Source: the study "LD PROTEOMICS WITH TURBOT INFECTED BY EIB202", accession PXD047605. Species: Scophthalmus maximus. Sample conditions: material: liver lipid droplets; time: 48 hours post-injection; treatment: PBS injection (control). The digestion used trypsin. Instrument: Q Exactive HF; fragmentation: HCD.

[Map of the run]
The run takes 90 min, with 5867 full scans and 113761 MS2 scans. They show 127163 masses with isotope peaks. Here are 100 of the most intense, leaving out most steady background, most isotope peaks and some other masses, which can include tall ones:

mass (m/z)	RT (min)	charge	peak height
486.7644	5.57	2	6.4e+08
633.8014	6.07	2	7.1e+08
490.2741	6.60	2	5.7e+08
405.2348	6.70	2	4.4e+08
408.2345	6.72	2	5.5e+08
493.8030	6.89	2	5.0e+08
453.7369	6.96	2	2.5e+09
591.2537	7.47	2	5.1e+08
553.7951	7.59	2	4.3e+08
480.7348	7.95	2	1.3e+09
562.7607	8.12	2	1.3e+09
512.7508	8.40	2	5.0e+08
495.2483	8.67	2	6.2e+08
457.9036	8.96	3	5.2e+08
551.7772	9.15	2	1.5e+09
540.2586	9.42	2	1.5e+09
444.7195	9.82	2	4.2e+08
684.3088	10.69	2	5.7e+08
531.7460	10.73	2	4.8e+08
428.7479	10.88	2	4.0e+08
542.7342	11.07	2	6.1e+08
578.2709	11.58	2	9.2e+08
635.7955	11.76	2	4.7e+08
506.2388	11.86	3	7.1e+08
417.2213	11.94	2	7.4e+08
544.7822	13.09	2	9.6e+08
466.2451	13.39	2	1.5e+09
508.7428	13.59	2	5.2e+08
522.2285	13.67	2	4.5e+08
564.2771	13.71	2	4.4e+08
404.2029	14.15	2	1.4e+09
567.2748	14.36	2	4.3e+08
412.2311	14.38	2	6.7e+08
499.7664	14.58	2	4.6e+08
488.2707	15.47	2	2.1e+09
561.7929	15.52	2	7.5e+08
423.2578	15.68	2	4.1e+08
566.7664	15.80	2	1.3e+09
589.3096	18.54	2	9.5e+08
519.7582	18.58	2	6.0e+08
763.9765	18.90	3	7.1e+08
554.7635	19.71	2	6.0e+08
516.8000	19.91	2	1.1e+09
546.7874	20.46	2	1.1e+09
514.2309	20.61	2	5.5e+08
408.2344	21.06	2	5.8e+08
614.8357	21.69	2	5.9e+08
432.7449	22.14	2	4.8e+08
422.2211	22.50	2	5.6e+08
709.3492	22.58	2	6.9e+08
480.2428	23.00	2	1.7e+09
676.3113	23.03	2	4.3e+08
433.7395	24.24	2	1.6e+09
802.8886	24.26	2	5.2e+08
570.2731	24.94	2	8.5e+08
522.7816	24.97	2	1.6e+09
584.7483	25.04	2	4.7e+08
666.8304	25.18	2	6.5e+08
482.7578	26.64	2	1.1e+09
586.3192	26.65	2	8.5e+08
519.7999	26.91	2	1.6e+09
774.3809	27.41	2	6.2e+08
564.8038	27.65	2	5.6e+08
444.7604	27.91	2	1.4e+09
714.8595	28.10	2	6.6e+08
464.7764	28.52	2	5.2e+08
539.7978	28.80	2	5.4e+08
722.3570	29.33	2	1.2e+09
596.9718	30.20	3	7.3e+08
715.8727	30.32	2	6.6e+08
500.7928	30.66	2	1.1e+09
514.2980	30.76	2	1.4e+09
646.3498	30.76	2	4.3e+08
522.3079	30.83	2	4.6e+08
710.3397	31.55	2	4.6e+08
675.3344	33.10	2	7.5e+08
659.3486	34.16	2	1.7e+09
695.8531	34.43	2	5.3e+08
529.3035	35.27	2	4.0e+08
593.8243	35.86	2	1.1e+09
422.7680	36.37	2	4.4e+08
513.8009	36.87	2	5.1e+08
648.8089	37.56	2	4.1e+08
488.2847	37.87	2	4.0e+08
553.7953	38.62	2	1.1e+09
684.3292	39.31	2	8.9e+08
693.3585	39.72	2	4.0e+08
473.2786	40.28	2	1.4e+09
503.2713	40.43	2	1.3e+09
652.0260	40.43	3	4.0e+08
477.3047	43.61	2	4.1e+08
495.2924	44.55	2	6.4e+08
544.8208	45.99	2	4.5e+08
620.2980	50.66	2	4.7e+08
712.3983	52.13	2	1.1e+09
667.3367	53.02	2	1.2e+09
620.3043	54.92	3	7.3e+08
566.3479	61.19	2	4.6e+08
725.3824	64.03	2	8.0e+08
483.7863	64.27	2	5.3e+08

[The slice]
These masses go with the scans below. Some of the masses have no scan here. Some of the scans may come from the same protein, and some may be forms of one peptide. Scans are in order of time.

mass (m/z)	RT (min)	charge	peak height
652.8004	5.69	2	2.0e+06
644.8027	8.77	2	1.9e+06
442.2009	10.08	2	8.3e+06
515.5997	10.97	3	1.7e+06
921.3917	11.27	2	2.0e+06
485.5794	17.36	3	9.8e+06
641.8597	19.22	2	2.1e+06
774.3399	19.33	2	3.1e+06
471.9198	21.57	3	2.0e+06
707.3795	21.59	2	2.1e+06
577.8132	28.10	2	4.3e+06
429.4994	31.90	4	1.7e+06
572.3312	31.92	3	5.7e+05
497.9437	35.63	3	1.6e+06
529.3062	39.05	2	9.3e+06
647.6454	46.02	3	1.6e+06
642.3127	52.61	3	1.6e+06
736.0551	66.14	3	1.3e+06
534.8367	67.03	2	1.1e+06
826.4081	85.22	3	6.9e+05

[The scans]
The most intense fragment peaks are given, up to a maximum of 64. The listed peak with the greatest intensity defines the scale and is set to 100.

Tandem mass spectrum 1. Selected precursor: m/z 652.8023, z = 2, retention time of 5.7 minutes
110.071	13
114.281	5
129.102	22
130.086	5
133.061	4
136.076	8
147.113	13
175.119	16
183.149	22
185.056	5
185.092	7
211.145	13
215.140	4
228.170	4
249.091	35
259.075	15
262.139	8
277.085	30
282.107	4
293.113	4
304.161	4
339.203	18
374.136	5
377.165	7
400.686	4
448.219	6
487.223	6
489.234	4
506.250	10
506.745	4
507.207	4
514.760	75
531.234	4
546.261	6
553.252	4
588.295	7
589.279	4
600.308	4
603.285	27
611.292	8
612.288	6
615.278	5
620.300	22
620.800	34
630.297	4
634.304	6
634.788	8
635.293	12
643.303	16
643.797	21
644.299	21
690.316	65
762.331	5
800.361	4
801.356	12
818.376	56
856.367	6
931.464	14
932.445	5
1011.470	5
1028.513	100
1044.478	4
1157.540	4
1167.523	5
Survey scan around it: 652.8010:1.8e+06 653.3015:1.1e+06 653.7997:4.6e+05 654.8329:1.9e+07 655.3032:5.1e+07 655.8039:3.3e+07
Best match: M[Oxidation]EPLQSGGGQER
Est. probability: 0.99
Other possibilities: none
Annotation: 175.119 y1; 304.161 y2; 489.234 y4; 546.261 y5; 603.285 y6; 690.316 y7; 818.376 y8; 931.464 y9; 1028.513 y10; 514.760 y10^2; 1157.540 y11; 277.085 b2; 374.136 b3; 487.223 b4; 615.278 b5; 800.361 y8-H2O; 801.356 y8-NH3; 400.686 y8-H2O^2; 506.250 y10-NH3^2; 259.075 b2-H2O; 249.091 a2; 620.800 p-CH4SO^2; 643.797 p-H2O^2; 183.149 int(PL-CO); 211.145 int(PL); 339.203 int(PLQ); 644.299 p-H2O^2+i

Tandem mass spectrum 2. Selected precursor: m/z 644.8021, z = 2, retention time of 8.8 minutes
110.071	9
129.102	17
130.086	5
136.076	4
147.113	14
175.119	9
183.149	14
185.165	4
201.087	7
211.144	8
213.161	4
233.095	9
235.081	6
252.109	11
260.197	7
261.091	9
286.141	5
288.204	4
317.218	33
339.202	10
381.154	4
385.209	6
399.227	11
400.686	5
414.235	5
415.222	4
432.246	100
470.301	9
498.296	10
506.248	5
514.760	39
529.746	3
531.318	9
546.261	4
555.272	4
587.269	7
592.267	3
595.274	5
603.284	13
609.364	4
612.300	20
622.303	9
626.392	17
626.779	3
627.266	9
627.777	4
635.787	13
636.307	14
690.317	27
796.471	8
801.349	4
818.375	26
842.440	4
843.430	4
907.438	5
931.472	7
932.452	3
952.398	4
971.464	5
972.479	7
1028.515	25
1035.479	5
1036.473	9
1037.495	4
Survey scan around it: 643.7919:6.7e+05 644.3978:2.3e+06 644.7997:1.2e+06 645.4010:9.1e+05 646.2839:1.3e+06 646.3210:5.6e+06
Against scan 1, the neutral mass is about 16.00 Da lighter. The peaks in common include scan 1's y1, y5, y6, y7, y8, y10 and y10^2. Moved by the same mass: that scan's b2 to 261.091.
Best match: MEPLQSGGGQER
Est. probability: 0.99
Other possibilities: none
Annotation: 175.119 y1; 546.261 y5; 603.284 y6; 690.317 y7; 818.375 y8; 1028.515 y10; 514.760 y10^2; 261.091 b2; 801.349 y8-NH3; 400.686 y8-H2O^2; 506.248 y10-NH3^2; 233.095 a2; 339.202 int(PLQ)

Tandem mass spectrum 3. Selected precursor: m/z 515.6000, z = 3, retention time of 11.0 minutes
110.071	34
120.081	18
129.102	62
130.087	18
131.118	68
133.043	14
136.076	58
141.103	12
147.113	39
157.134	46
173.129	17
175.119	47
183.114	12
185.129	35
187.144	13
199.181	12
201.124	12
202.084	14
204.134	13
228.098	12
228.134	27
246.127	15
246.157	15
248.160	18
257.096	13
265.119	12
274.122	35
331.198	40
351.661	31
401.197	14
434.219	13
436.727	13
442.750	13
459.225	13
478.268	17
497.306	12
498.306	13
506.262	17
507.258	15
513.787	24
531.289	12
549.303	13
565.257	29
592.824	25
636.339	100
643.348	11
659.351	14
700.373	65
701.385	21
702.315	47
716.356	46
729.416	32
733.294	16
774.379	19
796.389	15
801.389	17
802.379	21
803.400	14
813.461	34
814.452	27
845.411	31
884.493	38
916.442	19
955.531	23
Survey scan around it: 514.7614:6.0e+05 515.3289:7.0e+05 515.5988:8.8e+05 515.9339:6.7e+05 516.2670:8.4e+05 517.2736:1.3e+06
Best match: LC[Carbamidomethyl]SSAAAALGKPQDR
Est. probability: 0.99
Other possibilities: none
Annotation: 175.119 y1; 643.348 y5; 700.373 y6; 813.461 y7; 884.493 y8; 442.750 y8^2; 955.531 y9; 478.268 y9^2; 513.787 y10^2; 549.303 y11^2; 592.824 y12^2; 636.339 y13^2; 716.356 y14^2; 274.122 b2; 845.411 b9; 507.258 b11-NH3^2; 246.127 a2; 133.043 immonium C(cam)
Probably co-isolated: GGIVHMVC[Carbamidomethyl]R (2+, m/z 514.76): 228.134 b3; 434.219 y3; 565.257 y4; 702.315 y5; 801.389 y6

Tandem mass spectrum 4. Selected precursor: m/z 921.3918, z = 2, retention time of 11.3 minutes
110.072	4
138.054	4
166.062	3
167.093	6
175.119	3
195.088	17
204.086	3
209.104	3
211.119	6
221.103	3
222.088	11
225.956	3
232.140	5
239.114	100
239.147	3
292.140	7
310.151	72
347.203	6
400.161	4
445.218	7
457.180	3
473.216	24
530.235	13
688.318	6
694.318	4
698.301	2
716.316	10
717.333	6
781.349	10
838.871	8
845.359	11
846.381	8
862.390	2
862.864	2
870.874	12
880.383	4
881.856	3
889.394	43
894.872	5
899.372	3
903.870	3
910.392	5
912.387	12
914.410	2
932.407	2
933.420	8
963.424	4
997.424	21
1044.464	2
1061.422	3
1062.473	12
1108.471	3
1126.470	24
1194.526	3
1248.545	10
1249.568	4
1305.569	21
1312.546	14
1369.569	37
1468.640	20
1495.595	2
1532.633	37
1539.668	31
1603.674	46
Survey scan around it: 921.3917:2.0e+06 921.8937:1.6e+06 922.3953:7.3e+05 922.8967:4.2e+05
Best match: THAYGWESESAM[Oxidation]ETAR
Est. probability: 0.99
Other possibilities: none
Annotation: 175.119 y1; 347.203 y3; 694.318 y6; 781.349 y7; 910.392 y8; 997.424 y9; 1126.470 y10; 1312.546 y11; 1369.569 y12; 1532.633 y13; 1603.674 y14; 870.874 y15^2; 239.114 b2; 310.151 b3; 473.216 b4; 530.235 b5; 716.316 b6; 845.359 b7; 1061.422 b9; 1495.595 b13; 1062.473 y10-CH4SO; 1108.471 y10-H2O; 1248.545 y11-CH4SO; 1305.569 y12-CH4SO; 1468.640 y13-CH4SO; 1539.668 y14-CH4SO; 838.871 y15-CH4SO^2; 221.103 b2-H2O; 292.140 b3-H2O; 698.301 b6-H2O; 211.119 a2; 445.218 a4; 688.318 a6; 889.394 p-CH4SO^2; 912.387 p-H2O^2; 209.104 int(HA); 110.072 immonium H

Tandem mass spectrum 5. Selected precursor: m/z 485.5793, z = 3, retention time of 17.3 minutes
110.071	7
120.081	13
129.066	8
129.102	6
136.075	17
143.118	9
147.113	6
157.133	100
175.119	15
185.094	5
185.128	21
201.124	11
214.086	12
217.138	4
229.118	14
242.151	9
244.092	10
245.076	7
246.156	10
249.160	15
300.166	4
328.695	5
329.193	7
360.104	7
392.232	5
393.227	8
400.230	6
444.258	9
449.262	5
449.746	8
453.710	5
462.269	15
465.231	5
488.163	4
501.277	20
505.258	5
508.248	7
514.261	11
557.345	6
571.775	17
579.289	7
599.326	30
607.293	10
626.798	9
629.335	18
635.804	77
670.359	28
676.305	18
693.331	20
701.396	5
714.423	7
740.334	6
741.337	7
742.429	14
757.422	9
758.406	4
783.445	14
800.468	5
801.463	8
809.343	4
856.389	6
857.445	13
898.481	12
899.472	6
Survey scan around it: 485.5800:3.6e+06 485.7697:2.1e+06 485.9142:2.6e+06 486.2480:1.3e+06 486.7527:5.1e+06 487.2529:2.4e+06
Best match: AIGADEDLAHSSIR
Est. probability: 0.99
Other possibilities: none
Annotation: 175.119 y1; 462.269 y4; 599.326 y5; 300.166 y5^2; 670.359 y6; 783.445 y7; 392.232 y7^2; 898.481 y8; 449.746 y8^2; 514.261 y9^2; 571.775 y10^2; 607.293 y11^2; 635.804 y12^2; 185.128 b2; 242.151 b3; 444.258 y4-H2O; 505.258 y9-H2O^2; 626.798 y12-H2O^2; 157.133 a2; 129.066 int(GA); 201.124 int(SI); 229.118 int(DL); 244.092 int(GAD); 245.076 int(DE); 360.104 int(DED); 110.071 immonium H

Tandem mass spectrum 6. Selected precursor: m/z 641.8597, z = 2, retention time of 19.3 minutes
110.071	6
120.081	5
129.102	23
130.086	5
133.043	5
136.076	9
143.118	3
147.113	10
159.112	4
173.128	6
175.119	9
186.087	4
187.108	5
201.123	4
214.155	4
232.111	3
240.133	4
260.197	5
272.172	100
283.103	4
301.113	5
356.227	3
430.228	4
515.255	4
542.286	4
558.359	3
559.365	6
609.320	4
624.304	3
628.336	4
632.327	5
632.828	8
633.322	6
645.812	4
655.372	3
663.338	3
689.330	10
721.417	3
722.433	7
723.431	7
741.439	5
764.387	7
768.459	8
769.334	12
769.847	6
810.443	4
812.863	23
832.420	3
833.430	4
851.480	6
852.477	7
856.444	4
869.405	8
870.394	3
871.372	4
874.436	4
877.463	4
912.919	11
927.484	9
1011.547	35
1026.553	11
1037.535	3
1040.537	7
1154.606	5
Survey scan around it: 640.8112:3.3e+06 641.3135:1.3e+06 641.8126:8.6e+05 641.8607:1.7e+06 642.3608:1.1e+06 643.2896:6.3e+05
Best match: KQVADLIGADPR
Est. probability: 0.99
Other possibilities: none
Annotation: 175.119 y1; 272.172 y2; 515.255 y5; 628.336 y6; 741.439 y7; 856.444 y8; 927.484 y9; 1026.553 y10; 1154.606 y11; 356.227 b3; 542.286 b5; 655.372 b6; 768.459 b7; 1011.547 b10; 240.133 b2-NH3

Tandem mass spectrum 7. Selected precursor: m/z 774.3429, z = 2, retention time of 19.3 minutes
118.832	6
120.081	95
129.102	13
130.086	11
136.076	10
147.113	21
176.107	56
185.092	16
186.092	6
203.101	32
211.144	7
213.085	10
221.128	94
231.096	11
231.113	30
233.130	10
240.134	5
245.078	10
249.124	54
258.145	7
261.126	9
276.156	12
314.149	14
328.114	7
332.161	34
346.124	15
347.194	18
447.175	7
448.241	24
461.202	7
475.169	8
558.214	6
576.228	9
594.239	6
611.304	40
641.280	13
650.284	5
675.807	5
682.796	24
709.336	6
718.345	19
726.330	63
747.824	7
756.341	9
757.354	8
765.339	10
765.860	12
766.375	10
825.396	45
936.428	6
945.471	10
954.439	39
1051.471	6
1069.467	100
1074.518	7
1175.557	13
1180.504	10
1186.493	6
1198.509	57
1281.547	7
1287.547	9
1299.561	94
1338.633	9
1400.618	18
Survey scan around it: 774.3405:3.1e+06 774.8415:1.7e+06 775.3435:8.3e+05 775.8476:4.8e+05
Best match: FTTEDEVDYTAEK
Est. probability: 0.99
Other possibilities: none
Annotation: 147.113 y1; 276.156 y2; 347.194 y3; 448.241 y4; 611.304 y5; 726.330 y6; 825.396 y7; 954.439 y8; 1069.467 y9; 1198.509 y10; 1299.561 y11; 650.284 y11^2; 1400.618 y12; 249.124 b2; 594.239 b5; 129.102 y1-H2O; 130.086 y1-NH3; 258.145 y2-H2O; 936.428 y8-H2O; 1180.504 y10-H2O; 1281.547 y11-H2O; 641.280 y11-H2O^2; 231.113 b2-H2O; 332.161 b3-H2O; 461.202 b4-H2O; 576.228 b5-H2O; 221.128 a2; 765.339 p-H2O^2; 185.092 int(TT-H2O); 203.101 int(TT); 213.085 int(TE-H2O); 231.096 int(TE); 245.078 int(ED); 328.114 int(TED-H2O); 346.124 int(TED); 447.175 int(TTED); 475.169 int(TEDE); 120.081 immonium F; 136.076 immonium Y

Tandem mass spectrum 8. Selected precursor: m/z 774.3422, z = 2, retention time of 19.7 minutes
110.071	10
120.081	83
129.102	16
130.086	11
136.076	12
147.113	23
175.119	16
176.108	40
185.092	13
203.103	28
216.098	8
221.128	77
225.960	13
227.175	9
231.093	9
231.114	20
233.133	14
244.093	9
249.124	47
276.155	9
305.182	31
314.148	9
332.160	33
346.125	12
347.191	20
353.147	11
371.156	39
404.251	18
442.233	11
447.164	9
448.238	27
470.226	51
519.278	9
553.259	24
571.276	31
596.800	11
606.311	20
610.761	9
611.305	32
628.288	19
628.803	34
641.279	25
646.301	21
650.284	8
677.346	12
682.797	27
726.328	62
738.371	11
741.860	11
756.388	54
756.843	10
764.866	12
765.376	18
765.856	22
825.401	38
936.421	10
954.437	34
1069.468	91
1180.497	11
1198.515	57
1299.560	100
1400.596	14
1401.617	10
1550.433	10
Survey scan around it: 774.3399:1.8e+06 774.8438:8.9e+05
Same precursor as scan 7 and at about the same time. Recurring here: scan 7's y6, y7, y8, y9, y10, y11, y11^2 and y12.
Best match: FTTEDEVDYTAEK
Est. probability: 0.99
Other possibilities: none
Annotation: 147.113 y1; 276.155 y2; 347.191 y3; 448.238 y4; 611.305 y5; 726.328 y6; 825.401 y7; 954.437 y8; 1069.468 y9; 1198.515 y10; 1299.560 y11; 650.284 y11^2; 1400.596 y12; 249.124 b2; 129.102 y1-H2O; 130.086 y1-NH3; 936.421 y8-H2O; 1180.497 y10-H2O; 641.279 y11-H2O^2; 231.114 b2-H2O; 332.160 b3-H2O; 221.128 a2; 185.092 int(TT-H2O); 203.103 int(TT); 346.125 int(TED); 120.081 immonium F; 136.076 immonium Y

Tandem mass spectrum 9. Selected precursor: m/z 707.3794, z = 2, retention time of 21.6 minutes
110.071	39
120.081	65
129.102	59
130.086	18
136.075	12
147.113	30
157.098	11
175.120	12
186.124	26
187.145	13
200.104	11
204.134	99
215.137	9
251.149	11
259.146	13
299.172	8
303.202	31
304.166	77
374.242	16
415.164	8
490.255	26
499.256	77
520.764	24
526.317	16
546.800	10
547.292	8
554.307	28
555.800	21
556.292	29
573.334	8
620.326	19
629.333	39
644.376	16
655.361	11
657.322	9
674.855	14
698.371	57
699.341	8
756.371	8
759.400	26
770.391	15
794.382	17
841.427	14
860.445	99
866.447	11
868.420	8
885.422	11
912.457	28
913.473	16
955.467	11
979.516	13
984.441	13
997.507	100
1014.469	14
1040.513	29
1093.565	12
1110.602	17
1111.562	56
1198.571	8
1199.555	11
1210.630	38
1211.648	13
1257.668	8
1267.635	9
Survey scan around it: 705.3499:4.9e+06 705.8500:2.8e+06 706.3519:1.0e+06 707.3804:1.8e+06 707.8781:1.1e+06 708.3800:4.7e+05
Best match: GVFLHTDAAQAVGK
Est. probability: 0.99
Other possibilities: none
Annotation: 147.113 y1; 204.134 y2; 303.202 y3; 374.242 y4; 573.334 y6; 644.376 y7; 759.400 y8; 860.445 y9; 997.507 y10; 499.256 y10^2; 1110.602 y11; 555.800 y11^2; 1257.668 y12; 629.333 y12^2; 157.098 b2; 304.166 b3; 554.307 b5; 655.361 b6; 770.391 b7; 841.427 b8; 912.457 b9; 1040.513 b10; 520.764 b10^2; 1111.562 b11; 1210.630 b12; 1267.635 b13; 130.086 y1-NH3; 186.124 y2-H2O; 490.255 y10-H2O^2; 1093.565 y11-NH3; 546.800 y11-H2O^2; 547.292 y11-NH3^2; 620.326 y12-H2O^2; 129.102 a2; 526.317 a5; 698.371 p-H2O^2; 200.104 int(AQ); 251.149 int(LH); 299.172 int(QAV); 110.071 immonium H; 120.081 immonium F

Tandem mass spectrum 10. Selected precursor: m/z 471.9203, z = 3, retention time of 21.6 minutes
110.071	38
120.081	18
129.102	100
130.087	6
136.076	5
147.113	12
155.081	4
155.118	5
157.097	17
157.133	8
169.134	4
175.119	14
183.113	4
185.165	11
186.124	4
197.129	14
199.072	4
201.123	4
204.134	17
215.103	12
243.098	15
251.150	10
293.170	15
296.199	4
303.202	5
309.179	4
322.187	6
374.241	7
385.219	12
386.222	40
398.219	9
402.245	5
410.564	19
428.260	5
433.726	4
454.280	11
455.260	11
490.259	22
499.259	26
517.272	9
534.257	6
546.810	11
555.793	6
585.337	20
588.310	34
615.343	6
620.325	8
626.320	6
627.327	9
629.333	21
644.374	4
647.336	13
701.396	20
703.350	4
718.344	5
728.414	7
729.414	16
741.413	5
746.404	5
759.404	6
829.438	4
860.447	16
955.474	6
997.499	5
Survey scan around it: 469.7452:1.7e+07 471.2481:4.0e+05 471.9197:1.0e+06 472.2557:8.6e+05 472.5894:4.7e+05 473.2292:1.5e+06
The same neutral mass as scan 9, in a different charge state and at about the same time. Shared peaks include that scan's y4, y7, y8, y9, y10, y10^2, y11^2 and y12^2.
Best match: GVFLHTDAAQAVGK
Est. probability: 0.99
Other possibilities: none
Annotation: 147.113 y1; 204.134 y2; 303.202 y3; 374.241 y4; 644.374 y7; 759.404 y8; 860.447 y9; 997.499 y10; 499.259 y10^2; 555.793 y11^2; 629.333 y12^2; 157.097 b2; 130.087 y1-NH3; 186.124 y2-H2O; 490.259 y10-H2O^2; 620.325 y12-H2O^2; 129.102 a2; 251.150 int(LH); 398.219 int(FLH); 110.071 immonium H; 120.081 immonium F

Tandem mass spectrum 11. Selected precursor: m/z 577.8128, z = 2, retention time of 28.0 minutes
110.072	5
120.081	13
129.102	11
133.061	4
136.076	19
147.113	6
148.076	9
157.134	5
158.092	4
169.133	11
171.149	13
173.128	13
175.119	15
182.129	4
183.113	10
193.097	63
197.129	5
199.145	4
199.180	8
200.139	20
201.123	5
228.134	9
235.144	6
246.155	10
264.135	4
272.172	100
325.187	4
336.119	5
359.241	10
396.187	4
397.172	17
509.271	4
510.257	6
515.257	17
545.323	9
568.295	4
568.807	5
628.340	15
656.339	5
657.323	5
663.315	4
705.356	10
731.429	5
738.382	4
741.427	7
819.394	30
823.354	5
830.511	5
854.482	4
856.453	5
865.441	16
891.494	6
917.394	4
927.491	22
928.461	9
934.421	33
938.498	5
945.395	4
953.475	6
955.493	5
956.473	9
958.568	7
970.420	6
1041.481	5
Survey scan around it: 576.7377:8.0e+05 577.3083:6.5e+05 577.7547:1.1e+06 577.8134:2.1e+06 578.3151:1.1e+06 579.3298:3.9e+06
Relative to scan 6, this peptide measures about 128.09 Da lighter. Recurring here: that scan's y1, y2, y5, y6, y7, y8 and y9. Shifted by that mass: that scan's b3 to 228.134 (b2 here).
Best match: QVADLIGADPR
Est. probability: 0.99
Other possibilities: none
Annotation: 175.119 y1; 272.172 y2; 515.257 y5; 628.340 y6; 741.427 y7; 856.453 y8; 927.491 y9; 228.134 b2; 158.092 y1-NH3; 396.187 b4-H2O; 397.172 b4-NH3; 509.271 b5-H2O; 510.257 b5-NH3; 865.441 b9-H2O; 200.139 a2; 568.807 p-H2O^2

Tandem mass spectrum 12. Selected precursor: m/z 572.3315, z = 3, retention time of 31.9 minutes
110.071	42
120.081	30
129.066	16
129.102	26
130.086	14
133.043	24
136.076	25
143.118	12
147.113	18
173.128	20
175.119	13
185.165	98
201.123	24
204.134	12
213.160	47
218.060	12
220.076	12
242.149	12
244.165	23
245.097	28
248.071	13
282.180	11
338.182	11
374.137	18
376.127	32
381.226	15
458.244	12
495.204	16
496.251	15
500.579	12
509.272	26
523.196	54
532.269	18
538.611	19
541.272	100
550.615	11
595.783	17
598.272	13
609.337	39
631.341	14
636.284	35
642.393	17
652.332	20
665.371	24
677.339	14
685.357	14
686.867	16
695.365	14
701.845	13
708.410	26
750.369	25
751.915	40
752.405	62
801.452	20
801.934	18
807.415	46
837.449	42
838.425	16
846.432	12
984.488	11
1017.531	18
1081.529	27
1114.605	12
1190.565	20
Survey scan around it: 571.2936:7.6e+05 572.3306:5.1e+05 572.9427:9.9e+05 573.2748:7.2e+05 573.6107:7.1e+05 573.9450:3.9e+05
Best match: IVIQFHALQPHQVGK
Est. probability: 0.99
Other possibilities: none
Annotation: 147.113 y1; 204.134 y2; 665.371 y6; 1114.605 y10; 631.341 y11^2; 695.365 y12^2; 751.915 y13^2; 801.452 y14^2; 213.160 b2; 129.102 y1-H2O; 130.086 y1-NH3; 686.867 y12-NH3^2; 185.165 a2; 110.071 immonium H; 120.081 immonium F

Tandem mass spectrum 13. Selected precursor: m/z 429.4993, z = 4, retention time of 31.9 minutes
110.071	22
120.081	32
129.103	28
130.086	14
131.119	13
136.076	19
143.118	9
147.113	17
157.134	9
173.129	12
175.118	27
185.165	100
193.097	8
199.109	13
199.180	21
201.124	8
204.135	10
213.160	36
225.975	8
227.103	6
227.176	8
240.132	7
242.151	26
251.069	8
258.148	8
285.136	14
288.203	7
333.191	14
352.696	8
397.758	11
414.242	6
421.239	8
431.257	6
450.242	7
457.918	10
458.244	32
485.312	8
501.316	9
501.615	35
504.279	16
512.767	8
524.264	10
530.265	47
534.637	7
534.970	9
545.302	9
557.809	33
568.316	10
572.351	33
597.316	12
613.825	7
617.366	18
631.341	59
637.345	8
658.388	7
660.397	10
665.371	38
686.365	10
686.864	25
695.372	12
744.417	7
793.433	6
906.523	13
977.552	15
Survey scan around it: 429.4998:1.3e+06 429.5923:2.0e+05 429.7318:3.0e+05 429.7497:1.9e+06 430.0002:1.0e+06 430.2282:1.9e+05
Same neutral mass as scan 12, in a different charge state and at about the same time. The peaks in common include that scan's b2, y1, y2, y6, y11^2 and y12^2.
Best match: IVIQFHALQPHQVGK
Est. probability: 0.99
Other possibilities: none
Annotation: 147.113 y1; 204.135 y2; 431.257 y4; 568.316 y5; 665.371 y6; 333.191 y6^2; 793.433 y7; 906.523 y8; 977.552 y9; 557.809 y10^2; 631.341 y11^2; 421.239 y11^3; 695.372 y12^2; 501.615 y13^3; 534.637 y14^3; 213.160 b2; 129.103 y1-H2O; 130.086 y1-NH3; 414.242 y4-NH3; 686.864 y12-NH3^2; 185.165 a2; 242.151 int(IQ); 285.136 int(FH); 110.071 immonium H; 120.081 immonium F; 534.970 y14^3+i

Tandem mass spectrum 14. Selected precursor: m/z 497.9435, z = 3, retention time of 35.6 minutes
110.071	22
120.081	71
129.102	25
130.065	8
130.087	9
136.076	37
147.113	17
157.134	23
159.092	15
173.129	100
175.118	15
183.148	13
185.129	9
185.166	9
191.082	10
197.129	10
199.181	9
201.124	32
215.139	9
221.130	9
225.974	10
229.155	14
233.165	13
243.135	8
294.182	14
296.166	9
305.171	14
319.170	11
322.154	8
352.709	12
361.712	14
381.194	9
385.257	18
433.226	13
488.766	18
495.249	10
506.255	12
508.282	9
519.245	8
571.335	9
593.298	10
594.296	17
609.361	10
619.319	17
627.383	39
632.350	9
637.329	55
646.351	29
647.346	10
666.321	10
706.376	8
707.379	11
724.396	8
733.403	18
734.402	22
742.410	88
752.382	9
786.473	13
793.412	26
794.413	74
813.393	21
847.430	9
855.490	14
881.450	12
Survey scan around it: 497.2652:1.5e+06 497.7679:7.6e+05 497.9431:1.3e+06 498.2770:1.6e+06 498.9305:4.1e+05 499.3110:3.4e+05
Best match: KHELEIDELRPL
Est. probability: 0.99
Other possibilities: none
Annotation: 229.155 y2; 385.257 y3; 627.383 y5; 742.410 y6; 855.490 y7; 508.282 b4; 637.329 b5; 319.170 b5^2; 433.226 b7^2; 632.350 b10^2; 609.361 y5-H2O; 724.396 y6-H2O; 619.319 b5-H2O; 847.430 b7-H2O; 110.071 immonium H

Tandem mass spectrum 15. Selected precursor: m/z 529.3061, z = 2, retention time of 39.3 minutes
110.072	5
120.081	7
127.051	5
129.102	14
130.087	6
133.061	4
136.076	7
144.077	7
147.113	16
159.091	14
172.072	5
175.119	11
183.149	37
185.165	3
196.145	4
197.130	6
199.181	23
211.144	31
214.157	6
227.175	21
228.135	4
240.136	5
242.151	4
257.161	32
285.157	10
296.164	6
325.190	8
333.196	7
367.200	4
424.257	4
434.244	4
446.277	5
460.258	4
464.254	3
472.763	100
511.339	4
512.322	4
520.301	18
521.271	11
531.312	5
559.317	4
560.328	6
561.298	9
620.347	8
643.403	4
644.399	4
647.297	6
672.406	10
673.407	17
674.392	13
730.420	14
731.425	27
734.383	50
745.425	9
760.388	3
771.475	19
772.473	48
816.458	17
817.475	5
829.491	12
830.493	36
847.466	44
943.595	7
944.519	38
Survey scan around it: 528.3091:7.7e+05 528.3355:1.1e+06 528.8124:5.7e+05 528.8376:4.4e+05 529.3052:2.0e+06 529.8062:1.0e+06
Best match: IPLNVSTWK
Est. probability: 0.99
Other possibilities: none
Annotation: 147.113 y1; 434.244 y3; 521.271 y4; 734.383 y6; 847.466 y7; 944.519 y8; 472.763 y8^2; 211.144 b2; 129.102 y1-H2O; 130.087 y1-NH3; 464.254 y8-NH3^2; 183.149 a2; 520.301 p-H2O^2; 228.135 int(LN); 424.257 int(PLNV); 159.091 immonium W

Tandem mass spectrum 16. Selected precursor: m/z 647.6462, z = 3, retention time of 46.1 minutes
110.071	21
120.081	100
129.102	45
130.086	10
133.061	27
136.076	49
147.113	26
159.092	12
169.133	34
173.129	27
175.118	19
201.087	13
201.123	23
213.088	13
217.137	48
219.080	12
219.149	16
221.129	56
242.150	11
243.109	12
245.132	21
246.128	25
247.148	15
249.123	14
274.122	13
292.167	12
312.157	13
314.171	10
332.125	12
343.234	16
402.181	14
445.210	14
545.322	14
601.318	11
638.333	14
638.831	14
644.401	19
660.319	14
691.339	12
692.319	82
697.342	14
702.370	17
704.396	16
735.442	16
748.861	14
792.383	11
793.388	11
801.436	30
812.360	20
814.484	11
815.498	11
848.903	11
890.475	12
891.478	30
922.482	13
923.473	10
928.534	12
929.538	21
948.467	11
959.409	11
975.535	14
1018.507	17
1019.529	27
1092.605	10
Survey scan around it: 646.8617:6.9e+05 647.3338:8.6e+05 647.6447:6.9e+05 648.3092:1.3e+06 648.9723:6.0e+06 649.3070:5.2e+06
Best match: IMAELPDVLM[Oxidation]N[Deamidated]GHAEQR
Est. probability: 0.85
Other possibilities: none of these, 0.15
Annotation: 175.118 y1; 697.342 y6; 812.360 y7; 959.409 y8; 692.319 y12^2; 748.861 y13^2; 848.903 y15^2; 245.132 b2; 445.210 b4; 660.319 y12-CH4SO^2; 217.137 a2; 312.157 int(PDV); 314.171 int(AEL); 332.125 int(MAE); 110.071 immonium H

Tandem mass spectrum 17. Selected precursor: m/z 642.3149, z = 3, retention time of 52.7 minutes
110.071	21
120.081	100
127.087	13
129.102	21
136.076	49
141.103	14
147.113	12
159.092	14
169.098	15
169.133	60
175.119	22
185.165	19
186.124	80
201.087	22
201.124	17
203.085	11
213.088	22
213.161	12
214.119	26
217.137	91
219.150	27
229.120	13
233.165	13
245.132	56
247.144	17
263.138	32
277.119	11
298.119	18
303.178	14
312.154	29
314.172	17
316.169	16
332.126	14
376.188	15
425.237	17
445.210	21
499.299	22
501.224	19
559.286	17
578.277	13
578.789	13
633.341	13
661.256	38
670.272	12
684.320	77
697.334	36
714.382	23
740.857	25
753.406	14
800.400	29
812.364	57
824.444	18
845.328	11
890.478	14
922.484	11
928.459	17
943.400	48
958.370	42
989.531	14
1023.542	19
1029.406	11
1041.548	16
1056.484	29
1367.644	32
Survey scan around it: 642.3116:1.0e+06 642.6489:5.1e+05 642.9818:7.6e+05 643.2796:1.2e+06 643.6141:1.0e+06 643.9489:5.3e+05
Against scan 16, this peptide measures about 15.99 Da lighter. Recurring here: scan 16's b2, b4, y1, y6 and y7. Shifted by that mass, divided by the ion's charge: scan 16's y8 to 943.400, y12^2 to 684.320, y13^2 to 740.857.
Best match: IMAELPDVLMN[Deamidated]GHAEQR
Est. probability: 0.99
Other possibilities: none
Annotation: 175.119 y1; 303.178 y2; 697.334 y6; 812.364 y7; 943.400 y8; 1056.484 y9; 578.277 y10^2; 1367.644 y12; 684.320 y12^2; 740.857 y13^2; 245.132 b2; 316.169 b3; 445.210 b4; 312.154 y5-NH3^2; 217.137 a2; 314.172 int(AEL); 332.126 int(MAE); 425.237 int(LPDV); 110.071 immonium H

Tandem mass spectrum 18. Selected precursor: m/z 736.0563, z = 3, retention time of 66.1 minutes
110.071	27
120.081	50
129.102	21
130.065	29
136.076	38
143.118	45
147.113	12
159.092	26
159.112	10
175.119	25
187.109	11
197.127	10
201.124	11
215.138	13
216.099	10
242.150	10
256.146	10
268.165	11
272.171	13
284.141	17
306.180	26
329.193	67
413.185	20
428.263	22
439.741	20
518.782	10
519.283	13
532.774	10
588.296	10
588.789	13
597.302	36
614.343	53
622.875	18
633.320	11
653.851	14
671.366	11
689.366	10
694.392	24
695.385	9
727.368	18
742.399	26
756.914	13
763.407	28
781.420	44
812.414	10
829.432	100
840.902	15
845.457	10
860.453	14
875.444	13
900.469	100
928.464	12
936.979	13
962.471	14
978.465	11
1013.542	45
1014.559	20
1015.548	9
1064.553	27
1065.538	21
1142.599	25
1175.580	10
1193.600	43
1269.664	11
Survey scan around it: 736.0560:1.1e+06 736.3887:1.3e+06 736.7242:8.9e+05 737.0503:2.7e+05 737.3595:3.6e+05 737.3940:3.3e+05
Best match: LTHTLQSPWEIASQWVGPR
Est. probability: 0.90
Other possibilities: none
Annotation: 175.119 y1; 272.171 y2; 329.193 y3; 428.263 y4; 614.343 y5; 742.399 y6; 829.432 y7; 900.469 y8; 1013.542 y9; 1142.599 y10; 215.138 b2; 694.392 b6; 781.420 b7; 439.741 b8^2; 1064.553 b9; 532.774 b9^2; 1193.600 b10; 597.302 b10^2; 653.851 b11^2; 689.366 b12^2; 812.414 y7-NH3; 197.127 b2-H2O; 763.407 b7-H2O; 860.453 b8-H2O; 1175.580 b10-H2O; 588.296 b10-H2O^2; 588.789 b10-NH3^2; 216.099 int(QS); 242.150 int(LQ); 256.146 int(PW-CO); 284.141 int(PW); 413.185 int(PWE); 110.071 immonium H; 159.092 immonium W

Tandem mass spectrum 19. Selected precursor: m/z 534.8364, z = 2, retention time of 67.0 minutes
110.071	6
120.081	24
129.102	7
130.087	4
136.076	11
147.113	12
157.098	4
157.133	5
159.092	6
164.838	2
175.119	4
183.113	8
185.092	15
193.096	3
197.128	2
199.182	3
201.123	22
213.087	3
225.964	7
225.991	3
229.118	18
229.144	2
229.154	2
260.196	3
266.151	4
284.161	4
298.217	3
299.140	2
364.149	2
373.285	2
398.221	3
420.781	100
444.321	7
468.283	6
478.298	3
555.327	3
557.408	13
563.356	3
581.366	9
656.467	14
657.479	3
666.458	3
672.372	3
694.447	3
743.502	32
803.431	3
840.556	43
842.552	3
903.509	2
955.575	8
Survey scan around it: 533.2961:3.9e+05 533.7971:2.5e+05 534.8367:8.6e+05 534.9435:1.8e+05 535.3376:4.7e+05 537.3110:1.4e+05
Best match: IDPSVLALLK
Est. probability: 0.99
Other possibilities: none
Annotation: 147.113 y1; 260.196 y2; 373.285 y3; 444.321 y4; 557.408 y5; 656.467 y6; 743.502 y7; 840.556 y8; 420.781 y8^2; 955.575 y9; 478.298 y9^2; 229.118 b2; 129.102 y1-H2O; 130.087 y1-NH3; 201.123 a2; 157.098 int(PS-CO); 185.092 int(PS); 213.087 int(DP); 266.151 int(PSV-H2O); 284.161 int(PSV); 468.283 int(PSVLA); 581.366 int(PSVLAL)

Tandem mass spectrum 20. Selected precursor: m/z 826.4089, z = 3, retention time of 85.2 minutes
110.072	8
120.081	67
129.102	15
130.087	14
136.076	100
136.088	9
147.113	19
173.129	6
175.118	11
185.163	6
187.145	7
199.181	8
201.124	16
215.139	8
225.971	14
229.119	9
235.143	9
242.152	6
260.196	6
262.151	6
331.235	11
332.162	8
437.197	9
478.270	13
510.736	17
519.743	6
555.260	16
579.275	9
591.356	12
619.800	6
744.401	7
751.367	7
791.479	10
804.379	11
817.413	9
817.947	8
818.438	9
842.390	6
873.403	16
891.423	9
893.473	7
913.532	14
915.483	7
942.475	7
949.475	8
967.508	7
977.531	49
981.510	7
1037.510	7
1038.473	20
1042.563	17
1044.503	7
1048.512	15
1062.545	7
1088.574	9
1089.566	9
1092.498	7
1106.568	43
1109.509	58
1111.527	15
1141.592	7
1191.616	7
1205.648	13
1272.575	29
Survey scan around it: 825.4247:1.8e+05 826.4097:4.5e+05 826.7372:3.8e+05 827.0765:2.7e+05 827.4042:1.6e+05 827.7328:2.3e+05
Best match: YPGC[Carbamidomethyl]VNLSFAYVEGESLLM[Oxidation]ALK
Est. probability: 0.99
Other possibilities: none
Annotation: 147.113 y1; 260.196 y2; 331.235 y3; 478.270 y4; 591.356 y5; 791.479 y7; 977.531 y9; 1106.568 y10; 1205.648 y11; 804.379 b7; 1038.473 b9; 1109.509 b10; 1272.575 b11; 129.102 y1-H2O; 130.087 y1-NH3; 913.532 y9-CH4SO; 1088.574 y10-H2O; 942.475 y17-NH3^2; 873.403 b8-H2O; 173.129 int(LS-CO); 201.124 int(LS); 229.119 int(VE); 332.162 int(LM[Oxidation]A); 120.081 immonium F; 136.076 immonium Y

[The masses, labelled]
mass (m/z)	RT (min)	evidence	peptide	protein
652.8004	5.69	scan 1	M[Oxidation]EPLQSGGGQER	Cysteine desulfurase (A0A2U9BF05)
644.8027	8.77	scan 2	MEPLQSGGGQER	Cysteine desulfurase (A0A2U9BF05)
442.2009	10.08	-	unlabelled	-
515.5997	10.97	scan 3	LC[Carbamidomethyl]SSAAAALGKPQDR	ddt
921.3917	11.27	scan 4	THAYGWESESAM[Oxidation]ETAR	Cysteine desulfurase (A0A2U9BF05)
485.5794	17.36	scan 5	AIGADEDLAHSSIR	Cysteine desulfurase (A0A2U9BF05)
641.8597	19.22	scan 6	KQVADLIGADPR	Cysteine desulfurase (A0A2U9BF05)
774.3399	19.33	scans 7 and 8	FTTEDEVDYTAEK	Cysteine desulfurase (A0A2U9BF05)
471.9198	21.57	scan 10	GVFLHTDAAQAVGK	Cysteine desulfurase (A0A2U9BF05)
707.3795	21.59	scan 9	GVFLHTDAAQAVGK	Cysteine desulfurase (A0A2U9BF05)
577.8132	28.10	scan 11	QVADLIGADPR	Cysteine desulfurase (A0A2U9BF05)
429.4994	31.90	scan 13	IVIQFHALQPHQVGK	ddt
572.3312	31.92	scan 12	IVIQFHALQPHQVGK	ddt
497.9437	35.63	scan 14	KHELEIDELRPL	Cysteine desulfurase (A0A2U9BF05)
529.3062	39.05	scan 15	IPLNVSTWK	Cysteine desulfurase (A0A2U9BF05)
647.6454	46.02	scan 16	IMAELPDVLM[Oxidation]N[Deamidated]GHAEQR	Cysteine desulfurase (A0A2U9BF05)
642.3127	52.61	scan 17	IMAELPDVLMN[Deamidated]GHAEQR	Cysteine desulfurase (A0A2U9BF05)
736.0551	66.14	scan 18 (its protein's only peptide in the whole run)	LTHTLQSPWEIASQWVGPR	Putative ras-specific guanine nucleotide-releasing factor RalGPS2 (A0A2U9C6T1) (rests on one peptide)
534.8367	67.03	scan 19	IDPSVLALLK	NADH dehydrogenase [ubiquinone] 1 alpha subcomplex assembly factor 3 (A0A2U9BG89)
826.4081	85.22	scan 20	YPGC[Carbamidomethyl]VNLSFAYVEGESLLM[Oxidation]ALK	Cysteine desulfurase (A0A2U9BF05)

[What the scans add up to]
- Scans 1, 2, 4, 5, 6, 7, 8, 9, 10, 11, 14, 15, 16, 17 and 20: 11 peptides of Cysteine desulfurase (SMAX5B_002787, A0A2U9BF05). These scans cover residues 40-51, 84-111, 218-240, 270-281, 325-363, 386-399 and 405-417 of its 449 residues.
- Scans 3, 12 and 13: 2 peptides of D-dopachrome decarboxylase (ddt, A0A2U9BQ93). These scans cover residues 23-37 and 96-110 of its 118 residues.